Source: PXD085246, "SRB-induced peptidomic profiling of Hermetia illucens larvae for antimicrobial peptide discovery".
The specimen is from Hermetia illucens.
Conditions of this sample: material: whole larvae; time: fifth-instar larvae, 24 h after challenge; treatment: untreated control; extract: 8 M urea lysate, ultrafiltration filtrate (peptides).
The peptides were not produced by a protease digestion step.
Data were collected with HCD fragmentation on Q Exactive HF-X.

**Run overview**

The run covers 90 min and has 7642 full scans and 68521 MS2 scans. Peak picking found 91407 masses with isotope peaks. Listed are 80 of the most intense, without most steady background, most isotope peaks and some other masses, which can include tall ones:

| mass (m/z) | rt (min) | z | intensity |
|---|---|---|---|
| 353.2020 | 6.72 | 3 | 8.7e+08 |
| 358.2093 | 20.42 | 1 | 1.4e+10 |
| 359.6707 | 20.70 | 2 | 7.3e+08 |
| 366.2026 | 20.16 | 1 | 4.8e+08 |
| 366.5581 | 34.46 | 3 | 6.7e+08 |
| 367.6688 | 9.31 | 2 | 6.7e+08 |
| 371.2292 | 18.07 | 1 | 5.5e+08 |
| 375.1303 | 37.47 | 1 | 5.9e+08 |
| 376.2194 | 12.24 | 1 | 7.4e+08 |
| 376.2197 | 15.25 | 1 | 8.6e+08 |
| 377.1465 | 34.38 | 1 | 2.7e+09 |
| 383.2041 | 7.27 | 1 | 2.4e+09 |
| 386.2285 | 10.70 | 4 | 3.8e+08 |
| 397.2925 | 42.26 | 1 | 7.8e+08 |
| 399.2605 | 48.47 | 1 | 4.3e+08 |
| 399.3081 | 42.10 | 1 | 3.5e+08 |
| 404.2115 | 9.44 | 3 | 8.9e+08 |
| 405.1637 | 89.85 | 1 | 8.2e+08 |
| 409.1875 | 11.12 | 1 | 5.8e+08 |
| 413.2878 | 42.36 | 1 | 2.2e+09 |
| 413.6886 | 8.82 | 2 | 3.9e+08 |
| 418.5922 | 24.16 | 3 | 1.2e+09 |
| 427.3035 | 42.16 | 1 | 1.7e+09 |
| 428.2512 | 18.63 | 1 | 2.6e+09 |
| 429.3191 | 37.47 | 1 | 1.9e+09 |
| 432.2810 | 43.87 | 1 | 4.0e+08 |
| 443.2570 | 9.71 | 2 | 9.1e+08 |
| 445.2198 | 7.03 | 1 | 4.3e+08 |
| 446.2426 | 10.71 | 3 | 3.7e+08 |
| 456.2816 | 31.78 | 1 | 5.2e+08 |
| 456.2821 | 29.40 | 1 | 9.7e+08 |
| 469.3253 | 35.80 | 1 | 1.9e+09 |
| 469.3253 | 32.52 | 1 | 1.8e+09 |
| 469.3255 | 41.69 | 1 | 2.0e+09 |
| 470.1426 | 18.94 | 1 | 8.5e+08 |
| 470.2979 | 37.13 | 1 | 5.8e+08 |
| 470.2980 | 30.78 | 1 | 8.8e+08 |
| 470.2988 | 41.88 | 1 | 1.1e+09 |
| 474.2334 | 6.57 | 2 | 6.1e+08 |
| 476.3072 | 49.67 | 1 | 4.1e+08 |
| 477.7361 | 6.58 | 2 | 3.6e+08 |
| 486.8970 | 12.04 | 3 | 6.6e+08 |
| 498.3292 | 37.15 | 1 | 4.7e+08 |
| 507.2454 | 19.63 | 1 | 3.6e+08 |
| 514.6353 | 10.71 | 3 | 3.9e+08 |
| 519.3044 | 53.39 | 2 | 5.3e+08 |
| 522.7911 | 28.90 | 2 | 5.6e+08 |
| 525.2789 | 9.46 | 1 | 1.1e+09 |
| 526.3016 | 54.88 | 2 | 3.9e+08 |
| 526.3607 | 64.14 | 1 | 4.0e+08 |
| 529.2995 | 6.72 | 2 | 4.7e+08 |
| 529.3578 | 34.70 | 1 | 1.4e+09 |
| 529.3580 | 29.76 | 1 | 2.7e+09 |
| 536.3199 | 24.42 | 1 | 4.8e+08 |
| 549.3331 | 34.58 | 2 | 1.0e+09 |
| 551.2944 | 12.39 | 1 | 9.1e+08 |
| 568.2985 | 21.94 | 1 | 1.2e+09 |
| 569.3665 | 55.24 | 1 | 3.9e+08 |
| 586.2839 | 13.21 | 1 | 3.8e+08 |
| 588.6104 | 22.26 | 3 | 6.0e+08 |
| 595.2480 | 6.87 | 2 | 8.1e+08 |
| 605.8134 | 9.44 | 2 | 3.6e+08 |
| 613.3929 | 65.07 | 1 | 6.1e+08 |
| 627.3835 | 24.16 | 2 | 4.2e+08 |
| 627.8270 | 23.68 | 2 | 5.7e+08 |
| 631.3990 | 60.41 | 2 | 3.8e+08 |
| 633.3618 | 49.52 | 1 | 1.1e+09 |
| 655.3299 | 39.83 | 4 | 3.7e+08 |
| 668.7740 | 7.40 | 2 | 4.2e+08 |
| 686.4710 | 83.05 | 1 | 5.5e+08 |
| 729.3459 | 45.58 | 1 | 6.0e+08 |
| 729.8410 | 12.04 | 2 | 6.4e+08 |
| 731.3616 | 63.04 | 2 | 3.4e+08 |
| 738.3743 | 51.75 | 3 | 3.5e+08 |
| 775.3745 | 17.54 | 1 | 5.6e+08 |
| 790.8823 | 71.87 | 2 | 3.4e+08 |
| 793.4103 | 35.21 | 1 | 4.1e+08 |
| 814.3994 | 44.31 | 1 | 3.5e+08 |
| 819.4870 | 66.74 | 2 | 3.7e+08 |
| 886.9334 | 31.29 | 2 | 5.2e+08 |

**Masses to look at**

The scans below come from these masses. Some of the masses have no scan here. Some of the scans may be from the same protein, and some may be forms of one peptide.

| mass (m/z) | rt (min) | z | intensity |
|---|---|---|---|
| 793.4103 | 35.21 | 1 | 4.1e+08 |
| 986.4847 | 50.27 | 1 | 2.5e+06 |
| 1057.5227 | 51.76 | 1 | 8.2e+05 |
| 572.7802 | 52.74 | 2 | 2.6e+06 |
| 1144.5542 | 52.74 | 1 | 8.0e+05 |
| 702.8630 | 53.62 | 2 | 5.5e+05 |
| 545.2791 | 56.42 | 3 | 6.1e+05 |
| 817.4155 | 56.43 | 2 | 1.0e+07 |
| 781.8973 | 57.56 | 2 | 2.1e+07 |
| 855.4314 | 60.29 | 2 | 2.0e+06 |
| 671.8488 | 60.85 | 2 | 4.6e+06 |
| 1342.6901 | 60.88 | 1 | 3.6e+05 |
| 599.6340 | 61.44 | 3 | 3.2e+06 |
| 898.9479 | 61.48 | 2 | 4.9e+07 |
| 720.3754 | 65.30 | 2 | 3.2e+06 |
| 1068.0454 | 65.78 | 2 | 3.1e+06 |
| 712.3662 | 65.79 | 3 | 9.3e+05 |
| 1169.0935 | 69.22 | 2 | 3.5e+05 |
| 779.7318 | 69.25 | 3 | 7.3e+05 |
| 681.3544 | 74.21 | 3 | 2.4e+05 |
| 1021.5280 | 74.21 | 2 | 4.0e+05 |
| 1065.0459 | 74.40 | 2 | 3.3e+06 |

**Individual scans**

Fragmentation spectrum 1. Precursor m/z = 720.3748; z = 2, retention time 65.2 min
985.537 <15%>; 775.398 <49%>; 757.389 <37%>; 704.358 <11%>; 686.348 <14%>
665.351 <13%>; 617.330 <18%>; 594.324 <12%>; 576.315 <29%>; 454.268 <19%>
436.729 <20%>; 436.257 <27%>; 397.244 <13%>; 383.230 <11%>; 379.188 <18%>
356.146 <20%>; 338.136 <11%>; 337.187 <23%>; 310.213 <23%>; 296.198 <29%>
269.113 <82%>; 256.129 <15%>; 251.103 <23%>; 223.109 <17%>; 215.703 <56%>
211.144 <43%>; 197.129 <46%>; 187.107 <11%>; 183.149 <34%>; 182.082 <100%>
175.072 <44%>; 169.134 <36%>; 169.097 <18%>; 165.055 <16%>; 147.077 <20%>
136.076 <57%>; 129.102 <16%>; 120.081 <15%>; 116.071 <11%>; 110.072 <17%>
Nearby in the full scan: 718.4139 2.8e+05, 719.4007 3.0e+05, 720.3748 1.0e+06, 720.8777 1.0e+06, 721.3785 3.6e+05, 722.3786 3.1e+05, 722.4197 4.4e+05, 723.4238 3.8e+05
Assignments: 136.076 is Imm-Y, 147.077 is int(SS-CO), 169.097 is int(AP), 169.134 is a2, 175.072 is int(SS), 182.082 is y1, 183.149 is int(PI-CO), 187.107 is int(VS), 197.129 is b2, 211.144 is int(PI), 251.103 is y2-H2O, 256.129 is int(SAP), 269.113 is y2, 296.198 is b3, 310.213 is int(PIV), 338.136 is y3-H2O, 356.146 is y3, 383.230 is b4, 397.244 is int(PIVS), 436.257 is b5-H2O, 454.268 is b5, 617.330 is b6, 665.351 is y6, 686.348 is b7-H2O, 704.358 is b7, 757.389 is b8-H2O, 775.398 is b8, 985.537 is b10
ID: PVVSAYSAPIVSSY (99%)
Source protein: Uncharacterized protein (HERILL_LOCUS4050, A0A7R8UHV2)

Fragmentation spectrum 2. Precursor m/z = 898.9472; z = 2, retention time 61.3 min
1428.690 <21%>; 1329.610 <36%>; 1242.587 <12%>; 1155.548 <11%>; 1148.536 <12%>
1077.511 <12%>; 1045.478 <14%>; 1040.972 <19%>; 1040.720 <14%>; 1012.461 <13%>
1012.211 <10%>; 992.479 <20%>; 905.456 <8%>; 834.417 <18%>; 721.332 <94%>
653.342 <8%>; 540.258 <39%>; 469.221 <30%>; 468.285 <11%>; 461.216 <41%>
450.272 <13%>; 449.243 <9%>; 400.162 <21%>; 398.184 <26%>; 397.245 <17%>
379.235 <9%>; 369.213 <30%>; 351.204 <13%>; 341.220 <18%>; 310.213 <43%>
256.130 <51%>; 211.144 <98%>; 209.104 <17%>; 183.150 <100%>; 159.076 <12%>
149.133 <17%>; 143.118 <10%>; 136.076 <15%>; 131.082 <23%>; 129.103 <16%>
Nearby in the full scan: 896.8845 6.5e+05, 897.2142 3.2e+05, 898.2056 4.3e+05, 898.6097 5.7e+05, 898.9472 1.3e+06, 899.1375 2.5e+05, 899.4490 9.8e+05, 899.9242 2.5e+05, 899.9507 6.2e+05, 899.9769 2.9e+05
Assignments: 131.082 is a2, 136.076 is Imm-Y, 159.076 is b2, 183.150 is int(PI-CO), 209.104 is int(HA), 211.144 is int(PI), 256.130 is b3, 310.213 is int(PIV), 341.220 is a4, 351.204 is b4-H2O, 369.213 is b4, 397.245 is int(PIVS), 398.184 is int(PYH), 450.272 is b5-H2O, 461.216 is y4, 468.285 is b5, 469.221 is int(PYHA), 540.258 is int(PYHAA), 721.332 is y6, 834.417 is y7, 905.456 is y8, 992.479 is y9, 1155.548 is y10, 1242.587 is y11, 1329.610 is y12, 1428.690 is y13
ID: SAPIVSSYSALPYHAAY (99%)
Source protein: Uncharacterized protein (HERILL_LOCUS4050, A0A7R8UHV2)

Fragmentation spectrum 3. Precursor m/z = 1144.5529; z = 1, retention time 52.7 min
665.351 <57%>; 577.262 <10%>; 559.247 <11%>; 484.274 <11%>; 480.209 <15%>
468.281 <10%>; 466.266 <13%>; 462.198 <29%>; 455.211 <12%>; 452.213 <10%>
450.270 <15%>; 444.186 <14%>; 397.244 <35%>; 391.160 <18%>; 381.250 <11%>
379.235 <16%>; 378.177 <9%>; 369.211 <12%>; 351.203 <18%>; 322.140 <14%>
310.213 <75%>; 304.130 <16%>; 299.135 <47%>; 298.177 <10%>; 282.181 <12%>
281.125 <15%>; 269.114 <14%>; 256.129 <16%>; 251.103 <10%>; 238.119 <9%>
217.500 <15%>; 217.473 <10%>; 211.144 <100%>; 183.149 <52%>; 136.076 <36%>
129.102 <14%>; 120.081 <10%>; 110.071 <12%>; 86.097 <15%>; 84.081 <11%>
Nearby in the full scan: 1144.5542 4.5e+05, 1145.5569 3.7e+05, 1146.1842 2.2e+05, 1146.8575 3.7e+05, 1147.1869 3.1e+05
Relative to scan 1, the neutral mass is about 295.19 Da lighter. Recurring here: that scan's y2 and y6. Moved by the same mass: that scan's b6 to 322.140 (b3 here), b8 to 480.209 (b5 here).
Assignments: 86.097 is Imm-L/I, 136.076 is Imm-Y, 238.119 is int(SAP-H2O), 251.103 is y2-H2O, 256.129 is int(SAP), 269.114 is y2, 282.181 is int(API), 310.213 is int(PIV), 322.140 is b3, 369.211 is int(SAPI), 381.250 is int(APIV), 397.244 is int(PIVS), 452.213 is a5, 455.211 is y4, 462.198 is b5-H2O, 480.209 is b5, 484.274 is int(PIVSS), 559.247 is b6-H2O, 577.262 is b6, 665.351 is y6
ID: SAYSAPIVSSY (99%)
Source protein: Uncharacterized protein (HERILL_LOCUS4050, A0A7R8UHV2)

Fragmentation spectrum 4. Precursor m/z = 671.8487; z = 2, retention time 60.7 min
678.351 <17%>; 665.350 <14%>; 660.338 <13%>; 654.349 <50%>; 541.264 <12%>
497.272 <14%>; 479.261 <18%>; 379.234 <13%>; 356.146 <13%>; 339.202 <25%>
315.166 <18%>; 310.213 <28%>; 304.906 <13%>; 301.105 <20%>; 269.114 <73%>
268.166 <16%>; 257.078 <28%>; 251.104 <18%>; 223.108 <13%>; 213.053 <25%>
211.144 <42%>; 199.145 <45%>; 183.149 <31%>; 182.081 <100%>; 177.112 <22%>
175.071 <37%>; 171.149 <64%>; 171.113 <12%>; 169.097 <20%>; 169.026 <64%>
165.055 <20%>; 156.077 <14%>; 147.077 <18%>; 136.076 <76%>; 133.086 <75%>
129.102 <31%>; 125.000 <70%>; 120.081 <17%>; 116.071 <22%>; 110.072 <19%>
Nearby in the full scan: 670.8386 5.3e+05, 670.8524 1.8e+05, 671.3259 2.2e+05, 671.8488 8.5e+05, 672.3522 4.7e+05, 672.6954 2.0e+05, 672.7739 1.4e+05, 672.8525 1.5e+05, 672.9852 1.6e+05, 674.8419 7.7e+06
Against scan 1, this peptide measures about 97.05 Da lighter. The peaks in common include that scan's y1, y2, y3 and y6. Shifted by that mass: that scan's b3 to 199.145 (b2 here), b8 to 678.351 (b7 here).
Assignments: 136.076 is Imm-Y, 171.149 is a2, 182.081 is y1, 199.145 is b2, 251.104 is y2-H2O, 268.166 is b3-H2O, 269.114 is y2, 310.213 is int(PIV), 339.202 is b4-H2O, 356.146 is y3, 660.338 is b7-H2O, 665.350 is y6, 678.351 is b7
ID: VVSAYSAPIVSSY (90%)
Source protein: Uncharacterized protein (HERILL_LOCUS4050, A0A7R8UHV2)

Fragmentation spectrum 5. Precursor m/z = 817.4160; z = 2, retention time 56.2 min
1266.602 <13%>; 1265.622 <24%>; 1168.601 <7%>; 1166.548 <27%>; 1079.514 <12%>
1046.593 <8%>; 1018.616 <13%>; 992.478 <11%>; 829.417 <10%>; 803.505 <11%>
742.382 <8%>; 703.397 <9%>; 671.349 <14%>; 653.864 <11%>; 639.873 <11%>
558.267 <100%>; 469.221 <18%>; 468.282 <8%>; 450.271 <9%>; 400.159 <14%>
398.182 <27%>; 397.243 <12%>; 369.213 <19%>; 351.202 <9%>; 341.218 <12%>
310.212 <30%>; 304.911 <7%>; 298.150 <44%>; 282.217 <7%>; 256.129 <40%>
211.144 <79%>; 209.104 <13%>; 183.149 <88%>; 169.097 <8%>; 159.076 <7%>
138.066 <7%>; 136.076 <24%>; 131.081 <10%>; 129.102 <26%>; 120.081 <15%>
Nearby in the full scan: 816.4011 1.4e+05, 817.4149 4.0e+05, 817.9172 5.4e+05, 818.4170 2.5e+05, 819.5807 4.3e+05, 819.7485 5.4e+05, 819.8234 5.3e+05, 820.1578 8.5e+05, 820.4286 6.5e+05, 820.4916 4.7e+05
Relative to scan 2, the neutral mass is about 163.06 Da lighter. Recurring here: that scan's b2, b3, b4 and b5. Shifted by that mass: scan 2's y4 to 298.150 (y3 here), y6 to 558.267 (y5 here), y7 to 671.349 (y6 here), y8 to 742.382 (y7 here), y9 to 829.417 (y8 here).
Assignments: 131.081 is a2, 136.076 is Imm-Y, 159.076 is b2, 169.097 is int(AP), 183.149 is int(PI-CO), 209.104 is int(HA), 211.144 is int(PI), 256.129 is b3, 298.150 is y3, 310.212 is int(PIV), 341.218 is a4, 351.202 is b4-H2O, 369.213 is b4, 397.243 is int(PIVS), 398.182 is int(PYH), 450.271 is b5-H2O, 468.282 is b5, 469.221 is int(PYHA), 558.267 is y5, 671.349 is y6, 742.382 is y7, 829.417 is y8, 992.478 is y9, 1079.514 is y10, 1166.548 is y11, 1265.622 is y12
ID: SAPIVSSYSALPYHAA (99%)
Source protein: Uncharacterized protein (HERILL_LOCUS4050, A0A7R8UHV2)

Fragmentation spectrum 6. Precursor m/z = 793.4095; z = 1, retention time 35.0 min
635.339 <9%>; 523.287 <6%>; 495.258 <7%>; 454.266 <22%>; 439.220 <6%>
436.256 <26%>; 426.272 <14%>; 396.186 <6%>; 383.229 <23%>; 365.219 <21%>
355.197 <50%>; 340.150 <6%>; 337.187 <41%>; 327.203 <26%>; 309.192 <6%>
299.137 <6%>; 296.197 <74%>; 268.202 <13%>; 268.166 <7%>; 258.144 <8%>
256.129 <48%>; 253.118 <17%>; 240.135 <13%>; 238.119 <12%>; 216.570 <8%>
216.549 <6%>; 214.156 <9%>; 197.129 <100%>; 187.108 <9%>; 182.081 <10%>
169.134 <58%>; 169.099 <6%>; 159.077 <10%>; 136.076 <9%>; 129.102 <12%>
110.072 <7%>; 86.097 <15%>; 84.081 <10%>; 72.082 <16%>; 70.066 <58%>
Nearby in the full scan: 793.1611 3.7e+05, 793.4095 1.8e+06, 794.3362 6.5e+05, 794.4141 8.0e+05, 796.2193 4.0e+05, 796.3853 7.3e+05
Assignments: 70.066 is Imm-P, 72.082 is Imm-V, 136.076 is Imm-Y, 159.077 is b2, 169.099 is int(AP), 169.134 is int(PV-CO), 182.081 is y1, 187.108 is int(VS), 197.129 is int(PV), 240.135 is int(VSA-H2O), 253.118 is y2, 256.129 is b3, 258.144 is int(VSA), 268.166 is int(APV), 296.197 is int(PVV), 327.203 is a4, 337.187 is b4-H2O, 340.150 is y3, 355.197 is b4, 383.229 is int(PVVS), 426.272 is a5, 436.256 is b5-H2O, 439.220 is y4, 454.266 is b5, 523.287 is b6-H2O, 635.339 is y6
ID: SAPVVSAY (99%)
Source protein: Uncharacterized protein (HERILL_LOCUS4050, A0A7R8UHV2)

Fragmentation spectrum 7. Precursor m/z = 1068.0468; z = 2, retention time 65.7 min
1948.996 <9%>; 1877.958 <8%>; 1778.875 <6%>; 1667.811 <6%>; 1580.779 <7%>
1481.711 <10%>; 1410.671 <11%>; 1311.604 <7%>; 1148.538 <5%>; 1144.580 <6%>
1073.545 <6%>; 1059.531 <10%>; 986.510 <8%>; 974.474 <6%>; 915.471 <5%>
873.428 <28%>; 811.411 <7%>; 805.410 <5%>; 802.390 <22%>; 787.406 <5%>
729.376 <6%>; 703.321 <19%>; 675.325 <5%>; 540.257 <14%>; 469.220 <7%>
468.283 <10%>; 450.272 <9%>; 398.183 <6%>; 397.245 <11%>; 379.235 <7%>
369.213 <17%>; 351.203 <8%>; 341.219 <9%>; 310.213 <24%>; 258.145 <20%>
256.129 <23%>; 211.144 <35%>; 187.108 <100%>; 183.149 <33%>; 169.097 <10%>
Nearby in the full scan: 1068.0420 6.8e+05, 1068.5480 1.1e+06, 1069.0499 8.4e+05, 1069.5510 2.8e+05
Compared with scan 2, this peptide measures about 338.20 Da heavier. Shared peaks include scan 2's b3, b4 and b5. Shifted by that mass: scan 2's y6 to 1059.531 (y10 here), y11 to 1580.779 (y15 here), y12 to 1667.811 (y16 here).
Assignments: 169.097 is y2-H2O, 183.149 is int(PI-CO), 187.108 is y2, 211.144 is int(PI), 256.129 is b3, 258.145 is y3, 310.213 is int(PIV), 341.219 is a4, 351.203 is b4-H2O, 369.213 is b4, 397.245 is int(PIVS), 398.183 is int(PYH), 450.272 is b5-H2O, 468.283 is b5, 469.220 is int(PYHA), 540.257 is int(PYHAA), 703.321 is int(PYHAAY), 787.406 is b8-H2O, 805.410 is b8, 1059.531 is y10, 1580.779 is y15, 1667.811 is y16, 1778.875 is b17, 1877.958 is b18, 1948.996 is b19
ID: SAPIVSSYSALPYHAAYVAPA (90%)
Source protein: Uncharacterized protein (HERILL_LOCUS4050, A0A7R8UHV2)

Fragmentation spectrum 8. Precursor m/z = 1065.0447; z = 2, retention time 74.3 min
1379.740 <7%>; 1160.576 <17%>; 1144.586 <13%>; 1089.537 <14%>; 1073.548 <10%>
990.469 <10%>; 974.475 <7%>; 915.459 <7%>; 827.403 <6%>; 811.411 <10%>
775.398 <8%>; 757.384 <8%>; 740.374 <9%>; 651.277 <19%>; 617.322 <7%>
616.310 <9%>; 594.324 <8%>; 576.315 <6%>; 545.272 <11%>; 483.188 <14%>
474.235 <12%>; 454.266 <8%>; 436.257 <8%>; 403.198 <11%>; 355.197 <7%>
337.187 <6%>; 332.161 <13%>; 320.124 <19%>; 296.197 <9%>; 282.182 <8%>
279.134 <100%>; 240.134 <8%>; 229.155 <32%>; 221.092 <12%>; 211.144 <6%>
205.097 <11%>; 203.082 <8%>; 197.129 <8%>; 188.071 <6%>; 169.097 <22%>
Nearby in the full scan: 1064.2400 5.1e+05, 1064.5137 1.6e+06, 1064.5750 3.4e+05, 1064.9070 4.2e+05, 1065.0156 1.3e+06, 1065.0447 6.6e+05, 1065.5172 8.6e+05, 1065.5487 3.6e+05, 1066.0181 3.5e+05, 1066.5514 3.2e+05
Assignments: 279.134 is y2, 282.182 is int(API), 296.197 is int(PVV), 337.187 is b4-H2O, 355.197 is b4, 436.257 is b5-H2O, 454.266 is b5, 594.324 is b7-H2O, 757.384 is b8-H2O, 775.398 is b8, 915.459 is b10-H2O
ID: SAPVVSAYSAPIVSSYSALPY (60%)
Source protein: Uncharacterized protein (HERILL_LOCUS4050, A0A7R8UHV2), if the peptide is right

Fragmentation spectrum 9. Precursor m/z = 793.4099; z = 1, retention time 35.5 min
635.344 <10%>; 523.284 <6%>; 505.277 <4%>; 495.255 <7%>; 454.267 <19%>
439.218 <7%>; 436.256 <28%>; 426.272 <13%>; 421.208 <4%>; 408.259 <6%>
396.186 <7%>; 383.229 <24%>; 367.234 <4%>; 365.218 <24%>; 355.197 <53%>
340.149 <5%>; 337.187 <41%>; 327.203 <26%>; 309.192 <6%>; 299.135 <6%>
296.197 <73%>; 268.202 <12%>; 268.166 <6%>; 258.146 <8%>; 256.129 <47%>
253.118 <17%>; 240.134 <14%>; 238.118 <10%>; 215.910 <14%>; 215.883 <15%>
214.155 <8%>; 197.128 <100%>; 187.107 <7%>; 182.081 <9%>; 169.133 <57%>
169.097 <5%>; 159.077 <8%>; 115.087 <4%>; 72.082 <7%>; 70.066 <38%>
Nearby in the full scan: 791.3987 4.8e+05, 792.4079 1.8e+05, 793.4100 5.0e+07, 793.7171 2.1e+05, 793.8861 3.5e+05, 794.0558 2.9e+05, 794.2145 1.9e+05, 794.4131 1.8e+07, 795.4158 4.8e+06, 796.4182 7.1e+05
The same precursor as scan 6. Shared peaks include that scan's b3, b4, b5, y1, y2, y3, y4 and y6.
Assignments: 70.066 is Imm-P, 72.082 is Imm-V, 159.077 is b2, 182.081 is y1, 240.134 is int(VSA-H2O), 253.118 is y2, 256.129 is b3, 258.146 is int(VSA), 268.166 is int(APV), 296.197 is int(PVV), 327.203 is a4, 337.187 is b4-H2O, 340.149 is y3, 355.197 is b4, 367.234 is int(APVV), 383.229 is int(PVVS), 421.208 is y4-H2O, 426.272 is a5, 436.256 is b5-H2O, 439.218 is y4, 454.267 is b5, 523.284 is b6-H2O, 635.344 is y6
ID: SAPVVSAY (99%)
Source protein: Uncharacterized protein (HERILL_LOCUS4050, A0A7R8UHV2)

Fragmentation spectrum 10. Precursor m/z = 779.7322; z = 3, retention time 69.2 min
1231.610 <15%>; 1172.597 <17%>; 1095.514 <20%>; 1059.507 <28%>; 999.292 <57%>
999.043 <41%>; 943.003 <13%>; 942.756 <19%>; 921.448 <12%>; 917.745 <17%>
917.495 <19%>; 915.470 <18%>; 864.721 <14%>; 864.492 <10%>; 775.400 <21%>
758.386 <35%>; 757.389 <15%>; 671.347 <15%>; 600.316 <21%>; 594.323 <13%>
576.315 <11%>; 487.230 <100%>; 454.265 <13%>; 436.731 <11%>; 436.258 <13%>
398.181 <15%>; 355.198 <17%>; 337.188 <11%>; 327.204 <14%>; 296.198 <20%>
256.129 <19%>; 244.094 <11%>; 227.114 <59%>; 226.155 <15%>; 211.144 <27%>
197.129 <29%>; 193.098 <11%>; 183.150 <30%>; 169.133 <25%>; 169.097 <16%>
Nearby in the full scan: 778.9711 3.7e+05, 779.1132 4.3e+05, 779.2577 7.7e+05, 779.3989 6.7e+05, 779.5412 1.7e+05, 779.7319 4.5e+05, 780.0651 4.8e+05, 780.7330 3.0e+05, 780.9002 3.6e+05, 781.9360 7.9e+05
Against scan 9, this peptide measures about 1543.77 Da heavier. The peaks in common include that scan's b3, b4 and b5.
Assignments: 169.097 is int(AP), 169.133 is int(PV-CO), 183.150 is int(PI-CO), 197.129 is int(PV), 211.144 is int(PI), 227.114 is y2, 256.129 is b3, 296.198 is int(PVV), 327.204 is a4, 337.188 is b4-H2O, 355.198 is b4, 398.181 is int(PYH), 436.258 is b5-H2O, 454.265 is b5, 487.230 is y4, 594.323 is b7-H2O, 600.316 is y5, 671.347 is y6, 757.389 is b8-H2O, 758.386 is y7, 775.400 is b8, 921.448 is y8, 1095.514 is y10
ID: SAPVVSAYSAPIVSSYSALPYHA (99%)
Source protein: Uncharacterized protein (HERILL_LOCUS4050, A0A7R8UHV2)

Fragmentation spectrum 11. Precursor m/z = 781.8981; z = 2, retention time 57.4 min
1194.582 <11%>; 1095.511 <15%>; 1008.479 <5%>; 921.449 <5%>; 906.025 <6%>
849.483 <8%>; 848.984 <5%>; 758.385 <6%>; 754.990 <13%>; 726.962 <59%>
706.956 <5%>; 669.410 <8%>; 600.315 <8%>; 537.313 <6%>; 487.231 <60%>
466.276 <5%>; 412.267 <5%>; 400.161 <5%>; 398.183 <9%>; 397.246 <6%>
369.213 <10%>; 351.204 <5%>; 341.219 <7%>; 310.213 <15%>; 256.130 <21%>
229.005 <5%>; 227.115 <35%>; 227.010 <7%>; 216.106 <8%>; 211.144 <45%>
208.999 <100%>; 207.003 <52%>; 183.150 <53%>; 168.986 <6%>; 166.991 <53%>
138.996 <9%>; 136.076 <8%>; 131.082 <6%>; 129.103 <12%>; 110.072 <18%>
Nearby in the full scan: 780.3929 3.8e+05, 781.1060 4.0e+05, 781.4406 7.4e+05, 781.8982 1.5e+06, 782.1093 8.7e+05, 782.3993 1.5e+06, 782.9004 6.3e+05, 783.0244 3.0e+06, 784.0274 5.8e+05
Compared with scan 5, this peptide measures about 71.04 Da lighter. Shared peaks include scan 5's b3 and b4. Shifted by that mass: that scan's y3 to 227.115 (y2 here), y5 to 487.231 (y4 here), y6 to 600.315 (y5 here), y8 to 758.385 (y7 here), y9 to 921.449 (y8 here).
Assignments: 110.072 is Imm-H, 131.082 is a2, 136.076 is Imm-Y, 227.115 is y2, 256.130 is b3, 310.213 is int(PIV), 341.219 is a4, 351.204 is b4-H2O, 369.213 is b4, 397.246 is int(PIVS), 398.183 is int(PYH), 487.231 is y4, 600.315 is y5, 758.385 is y7, 921.449 is y8, 1008.479 is y9, 1095.511 is y10, 1194.582 is y11
ID: SAPIVSSYSALPYHA (99%)
Source protein: Uncharacterized protein (HERILL_LOCUS4050, A0A7R8UHV2)

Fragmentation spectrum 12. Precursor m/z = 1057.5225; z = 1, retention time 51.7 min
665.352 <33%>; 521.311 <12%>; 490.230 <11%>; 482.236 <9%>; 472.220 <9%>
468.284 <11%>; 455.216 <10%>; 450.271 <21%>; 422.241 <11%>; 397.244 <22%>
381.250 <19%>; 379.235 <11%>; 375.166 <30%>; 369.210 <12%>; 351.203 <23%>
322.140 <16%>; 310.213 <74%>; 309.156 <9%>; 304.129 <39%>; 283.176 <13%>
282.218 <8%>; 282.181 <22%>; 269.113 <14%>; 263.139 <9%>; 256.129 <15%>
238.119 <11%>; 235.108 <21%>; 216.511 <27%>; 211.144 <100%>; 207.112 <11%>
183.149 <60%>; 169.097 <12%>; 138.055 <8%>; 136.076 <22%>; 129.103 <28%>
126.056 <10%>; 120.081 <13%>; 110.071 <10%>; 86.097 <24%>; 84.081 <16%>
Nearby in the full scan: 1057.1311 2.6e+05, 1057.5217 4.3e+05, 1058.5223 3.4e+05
Relative to scan 3, the neutral mass is about 87.03 Da lighter. Shared peaks include scan 3's y2, y4 and y6. Moved by the same mass: scan 3's b3 to 235.108 (b2 here), b6 to 490.230 (b5 here).
Assignments: 86.097 is Imm-L/I, 136.076 is Imm-Y, 207.112 is a2, 235.108 is b2, 238.119 is int(SAP-H2O), 256.129 is int(SAP), 269.113 is y2, 282.181 is int(API), 310.213 is int(PIV), 322.140 is b3, 381.250 is int(APIV), 397.244 is int(PIVS), 455.216 is y4, 472.220 is b5-H2O, 490.230 is b5, 665.352 is y6
ID: AYSAPIVSSY (90%); else AYSAPLATTY (10%)
Different peptides fit this precursor.
Source protein: Uncharacterized protein (HERILL_LOCUS4050, A0A7R8UHV2)

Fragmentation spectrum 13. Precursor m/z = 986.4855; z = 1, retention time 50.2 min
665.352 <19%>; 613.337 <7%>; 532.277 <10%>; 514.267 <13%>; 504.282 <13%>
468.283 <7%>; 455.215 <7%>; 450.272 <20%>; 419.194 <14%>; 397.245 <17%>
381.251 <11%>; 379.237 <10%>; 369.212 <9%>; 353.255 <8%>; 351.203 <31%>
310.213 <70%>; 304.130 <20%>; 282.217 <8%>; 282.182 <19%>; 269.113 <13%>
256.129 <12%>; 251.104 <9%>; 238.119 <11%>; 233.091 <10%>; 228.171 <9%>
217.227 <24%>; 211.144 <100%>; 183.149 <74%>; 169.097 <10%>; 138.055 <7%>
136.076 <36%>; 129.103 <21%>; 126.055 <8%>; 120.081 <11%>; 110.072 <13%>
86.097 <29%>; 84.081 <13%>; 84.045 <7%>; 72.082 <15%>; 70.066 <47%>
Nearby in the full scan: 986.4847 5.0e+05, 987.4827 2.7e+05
Relative to scan 12, this peptide measures about 71.04 Da lighter. Shared peaks include that scan's y2, y4 and y6. Shifted by that mass: scan 12's b3 to 251.104 (b2 here), b5 to 419.194 (b4 here).
Assignments: 70.066 is Imm-P, 72.082 is Imm-V, 86.097 is Imm-L/I, 136.076 is Imm-Y, 238.119 is int(SAP-H2O), 251.104 is b2, 256.129 is int(SAP), 269.113 is y2, 282.182 is int(API), 310.213 is int(PIV), 369.212 is int(SAPI), 381.251 is int(APIV), 397.245 is int(PIVS), 419.194 is b4, 455.215 is y4, 504.282 is a5, 514.267 is b5-H2O, 532.277 is b5, 613.337 is b6-H2O, 665.352 is y6
ID: YSAPIVSSY (99%)
Source protein: Uncharacterized protein (HERILL_LOCUS4050, A0A7R8UHV2)

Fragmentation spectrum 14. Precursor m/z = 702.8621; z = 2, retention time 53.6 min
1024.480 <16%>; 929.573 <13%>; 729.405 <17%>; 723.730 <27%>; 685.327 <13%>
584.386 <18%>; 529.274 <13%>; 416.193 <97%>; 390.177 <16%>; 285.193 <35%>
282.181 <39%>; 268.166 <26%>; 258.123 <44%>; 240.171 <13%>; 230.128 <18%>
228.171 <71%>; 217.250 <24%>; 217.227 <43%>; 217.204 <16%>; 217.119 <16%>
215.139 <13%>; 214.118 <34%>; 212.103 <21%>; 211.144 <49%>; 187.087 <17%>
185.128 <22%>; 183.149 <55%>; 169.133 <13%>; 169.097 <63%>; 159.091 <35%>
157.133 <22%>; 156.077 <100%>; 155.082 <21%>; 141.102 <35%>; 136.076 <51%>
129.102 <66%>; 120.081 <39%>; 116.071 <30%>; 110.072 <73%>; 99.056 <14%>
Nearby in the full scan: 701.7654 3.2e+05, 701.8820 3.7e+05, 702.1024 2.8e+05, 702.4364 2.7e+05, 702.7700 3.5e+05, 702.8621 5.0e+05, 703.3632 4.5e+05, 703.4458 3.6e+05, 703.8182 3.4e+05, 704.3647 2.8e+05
Assignments: 110.072 is Imm-H, 136.076 is Imm-Y, 141.102 is a2, 156.077 is y1, 169.097 is b2, 282.181 is b3, 416.193 is y3, 529.274 is y4, 1024.480 is y9
ID: APIVSSYSALPYH (99%)
Source protein: Uncharacterized protein (HERILL_LOCUS4050, A0A7R8UHV2)

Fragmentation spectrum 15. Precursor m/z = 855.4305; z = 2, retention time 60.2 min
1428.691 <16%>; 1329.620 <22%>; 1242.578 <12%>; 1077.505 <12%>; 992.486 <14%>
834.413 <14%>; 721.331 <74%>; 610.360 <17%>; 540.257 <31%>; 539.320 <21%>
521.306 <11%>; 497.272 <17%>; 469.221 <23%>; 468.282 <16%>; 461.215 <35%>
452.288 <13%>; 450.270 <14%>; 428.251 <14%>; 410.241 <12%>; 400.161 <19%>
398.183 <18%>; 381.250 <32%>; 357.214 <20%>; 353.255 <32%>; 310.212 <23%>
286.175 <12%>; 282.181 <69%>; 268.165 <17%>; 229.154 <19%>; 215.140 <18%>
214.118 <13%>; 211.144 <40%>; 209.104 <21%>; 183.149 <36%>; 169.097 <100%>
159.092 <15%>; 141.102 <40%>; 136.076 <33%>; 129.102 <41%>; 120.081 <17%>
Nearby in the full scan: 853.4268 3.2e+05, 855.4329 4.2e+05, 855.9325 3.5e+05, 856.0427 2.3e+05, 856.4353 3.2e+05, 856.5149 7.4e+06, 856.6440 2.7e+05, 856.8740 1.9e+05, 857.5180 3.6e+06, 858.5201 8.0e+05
Compared with scan 2, this peptide measures about 87.03 Da lighter. The peaks in common include that scan's y4, y6, y7, y9, y11, y12 and y13. Moved by the same mass: that scan's b3 to 169.097 (b2 here), b4 to 282.181 (b3 here), b5 to 381.250 (b4 here).
Assignments: 136.076 is Imm-Y, 141.102 is a2, 169.097 is b2, 183.149 is int(PI-CO), 209.104 is int(HA), 211.144 is int(PI), 282.181 is b3, 310.212 is int(PIV), 353.255 is a4, 381.250 is b4, 398.183 is int(PYH), 450.270 is b5-H2O, 461.215 is y4, 468.282 is b5, 469.221 is int(PYHA), 540.257 is int(PYHAA), 721.331 is y6, 834.413 is y7, 992.486 is y9, 1242.578 is y11, 1329.620 is y12, 1428.691 is y13
ID: APIVSSYSALPYHAAY (99%)
Source protein: Uncharacterized protein (HERILL_LOCUS4050, A0A7R8UHV2)

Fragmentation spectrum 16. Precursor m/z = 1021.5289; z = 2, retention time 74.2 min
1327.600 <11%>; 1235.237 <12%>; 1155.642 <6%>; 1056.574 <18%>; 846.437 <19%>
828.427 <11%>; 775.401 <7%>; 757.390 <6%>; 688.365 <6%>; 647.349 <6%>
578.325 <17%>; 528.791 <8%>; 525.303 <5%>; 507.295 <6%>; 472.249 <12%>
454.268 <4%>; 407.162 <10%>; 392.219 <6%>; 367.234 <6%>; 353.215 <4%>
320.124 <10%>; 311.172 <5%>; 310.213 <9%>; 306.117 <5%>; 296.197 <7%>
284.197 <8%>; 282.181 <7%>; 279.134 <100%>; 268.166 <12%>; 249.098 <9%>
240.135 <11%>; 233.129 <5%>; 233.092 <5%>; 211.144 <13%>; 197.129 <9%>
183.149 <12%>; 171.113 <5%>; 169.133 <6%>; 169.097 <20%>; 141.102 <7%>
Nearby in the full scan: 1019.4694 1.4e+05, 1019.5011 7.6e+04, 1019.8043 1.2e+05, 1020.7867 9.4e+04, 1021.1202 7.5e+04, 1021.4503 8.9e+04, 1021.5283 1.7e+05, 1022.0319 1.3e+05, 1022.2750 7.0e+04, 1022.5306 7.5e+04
Assignments: 141.102 is a2, 169.097 is b2, 169.133 is int(PV-CO), 183.149 is int(PI-CO), 197.129 is int(PV), 211.144 is int(PI), 268.166 is b3, 279.134 is y2, 282.181 is int(API), 296.197 is int(PVV), 310.213 is int(PIV), 367.234 is b4, 392.219 is y3, 454.268 is b5, 507.295 is b6-H2O, 525.303 is b6, 688.365 is b7, 757.390 is b8-H2O, 775.401 is b8, 828.427 is b9-H2O, 846.437 is b9, 1056.574 is b11, 1155.642 is b12
ID: APVVSAYSAPIVSSYSALPY (99%)
Source protein: Uncharacterized protein (HERILL_LOCUS4050, A0A7R8UHV2)

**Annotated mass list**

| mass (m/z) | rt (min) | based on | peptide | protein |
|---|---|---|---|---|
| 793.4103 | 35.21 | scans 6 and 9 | SAPVVSAY | Uncharacterized protein (A0A7R8UHV2) |
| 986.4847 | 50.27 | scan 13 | YSAPIVSSY | Uncharacterized protein (A0A7R8UHV2) |
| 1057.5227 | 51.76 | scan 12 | AYSAPIVSSY | Uncharacterized protein (A0A7R8UHV2) |
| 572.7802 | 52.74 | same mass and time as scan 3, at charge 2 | SAYSAPIVSSY | Uncharacterized protein (A0A7R8UHV2) |
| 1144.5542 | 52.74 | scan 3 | SAYSAPIVSSY | Uncharacterized protein (A0A7R8UHV2) |
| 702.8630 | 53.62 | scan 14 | APIVSSYSALPYH | Uncharacterized protein (A0A7R8UHV2) |
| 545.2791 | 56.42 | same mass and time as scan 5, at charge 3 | SAPIVSSYSALPYHAA | Uncharacterized protein (A0A7R8UHV2) |
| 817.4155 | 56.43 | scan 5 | SAPIVSSYSALPYHAA | Uncharacterized protein (A0A7R8UHV2) |
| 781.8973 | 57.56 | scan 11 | SAPIVSSYSALPYHA | Uncharacterized protein (A0A7R8UHV2) |
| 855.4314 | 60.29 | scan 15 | APIVSSYSALPYHAAY | Uncharacterized protein (A0A7R8UHV2) |
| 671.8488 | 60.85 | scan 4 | VVSAYSAPIVSSY | Uncharacterized protein (A0A7R8UHV2) |
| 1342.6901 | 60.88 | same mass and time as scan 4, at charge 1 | VVSAYSAPIVSSY | Uncharacterized protein (A0A7R8UHV2) |
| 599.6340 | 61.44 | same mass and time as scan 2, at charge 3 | SAPIVSSYSALPYHAAY | Uncharacterized protein (A0A7R8UHV2) |
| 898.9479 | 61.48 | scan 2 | SAPIVSSYSALPYHAAY | Uncharacterized protein (A0A7R8UHV2) |
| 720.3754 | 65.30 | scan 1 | PVVSAYSAPIVSSY | Uncharacterized protein (A0A7R8UHV2) |
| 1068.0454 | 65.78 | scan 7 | SAPIVSSYSALPYHAAYVAPA | Uncharacterized protein (A0A7R8UHV2) |
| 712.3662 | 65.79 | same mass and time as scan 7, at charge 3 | SAPIVSSYSALPYHAAYVAPA | Uncharacterized protein (A0A7R8UHV2) |
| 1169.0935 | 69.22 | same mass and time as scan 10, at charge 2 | SAPVVSAYSAPIVSSYSALPYHA | Uncharacterized protein (A0A7R8UHV2) |
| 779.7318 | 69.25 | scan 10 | SAPVVSAYSAPIVSSYSALPYHA | Uncharacterized protein (A0A7R8UHV2) |
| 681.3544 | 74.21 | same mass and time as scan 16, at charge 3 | APVVSAYSAPIVSSYSALPY | Uncharacterized protein (A0A7R8UHV2) |
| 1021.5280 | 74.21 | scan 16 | APVVSAYSAPIVSSYSALPY | Uncharacterized protein (A0A7R8UHV2) |
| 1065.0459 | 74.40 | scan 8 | SAPVVSAYSAPIVSSYSALPY (uncertain) | Uncharacterized protein (A0A7R8UHV2), if the peptide is right |

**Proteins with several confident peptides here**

- Scans 1, 2, 3, 4, 5, 6, 7, 9, 10, 11, 12, 13, 14, 15 and 16: 14 peptides of Uncharacterized protein (HERILL_LOCUS4050, A0A7R8UHV2). These scans cover residues 38-66 of its 78 residues. Scan 8 may belong here too.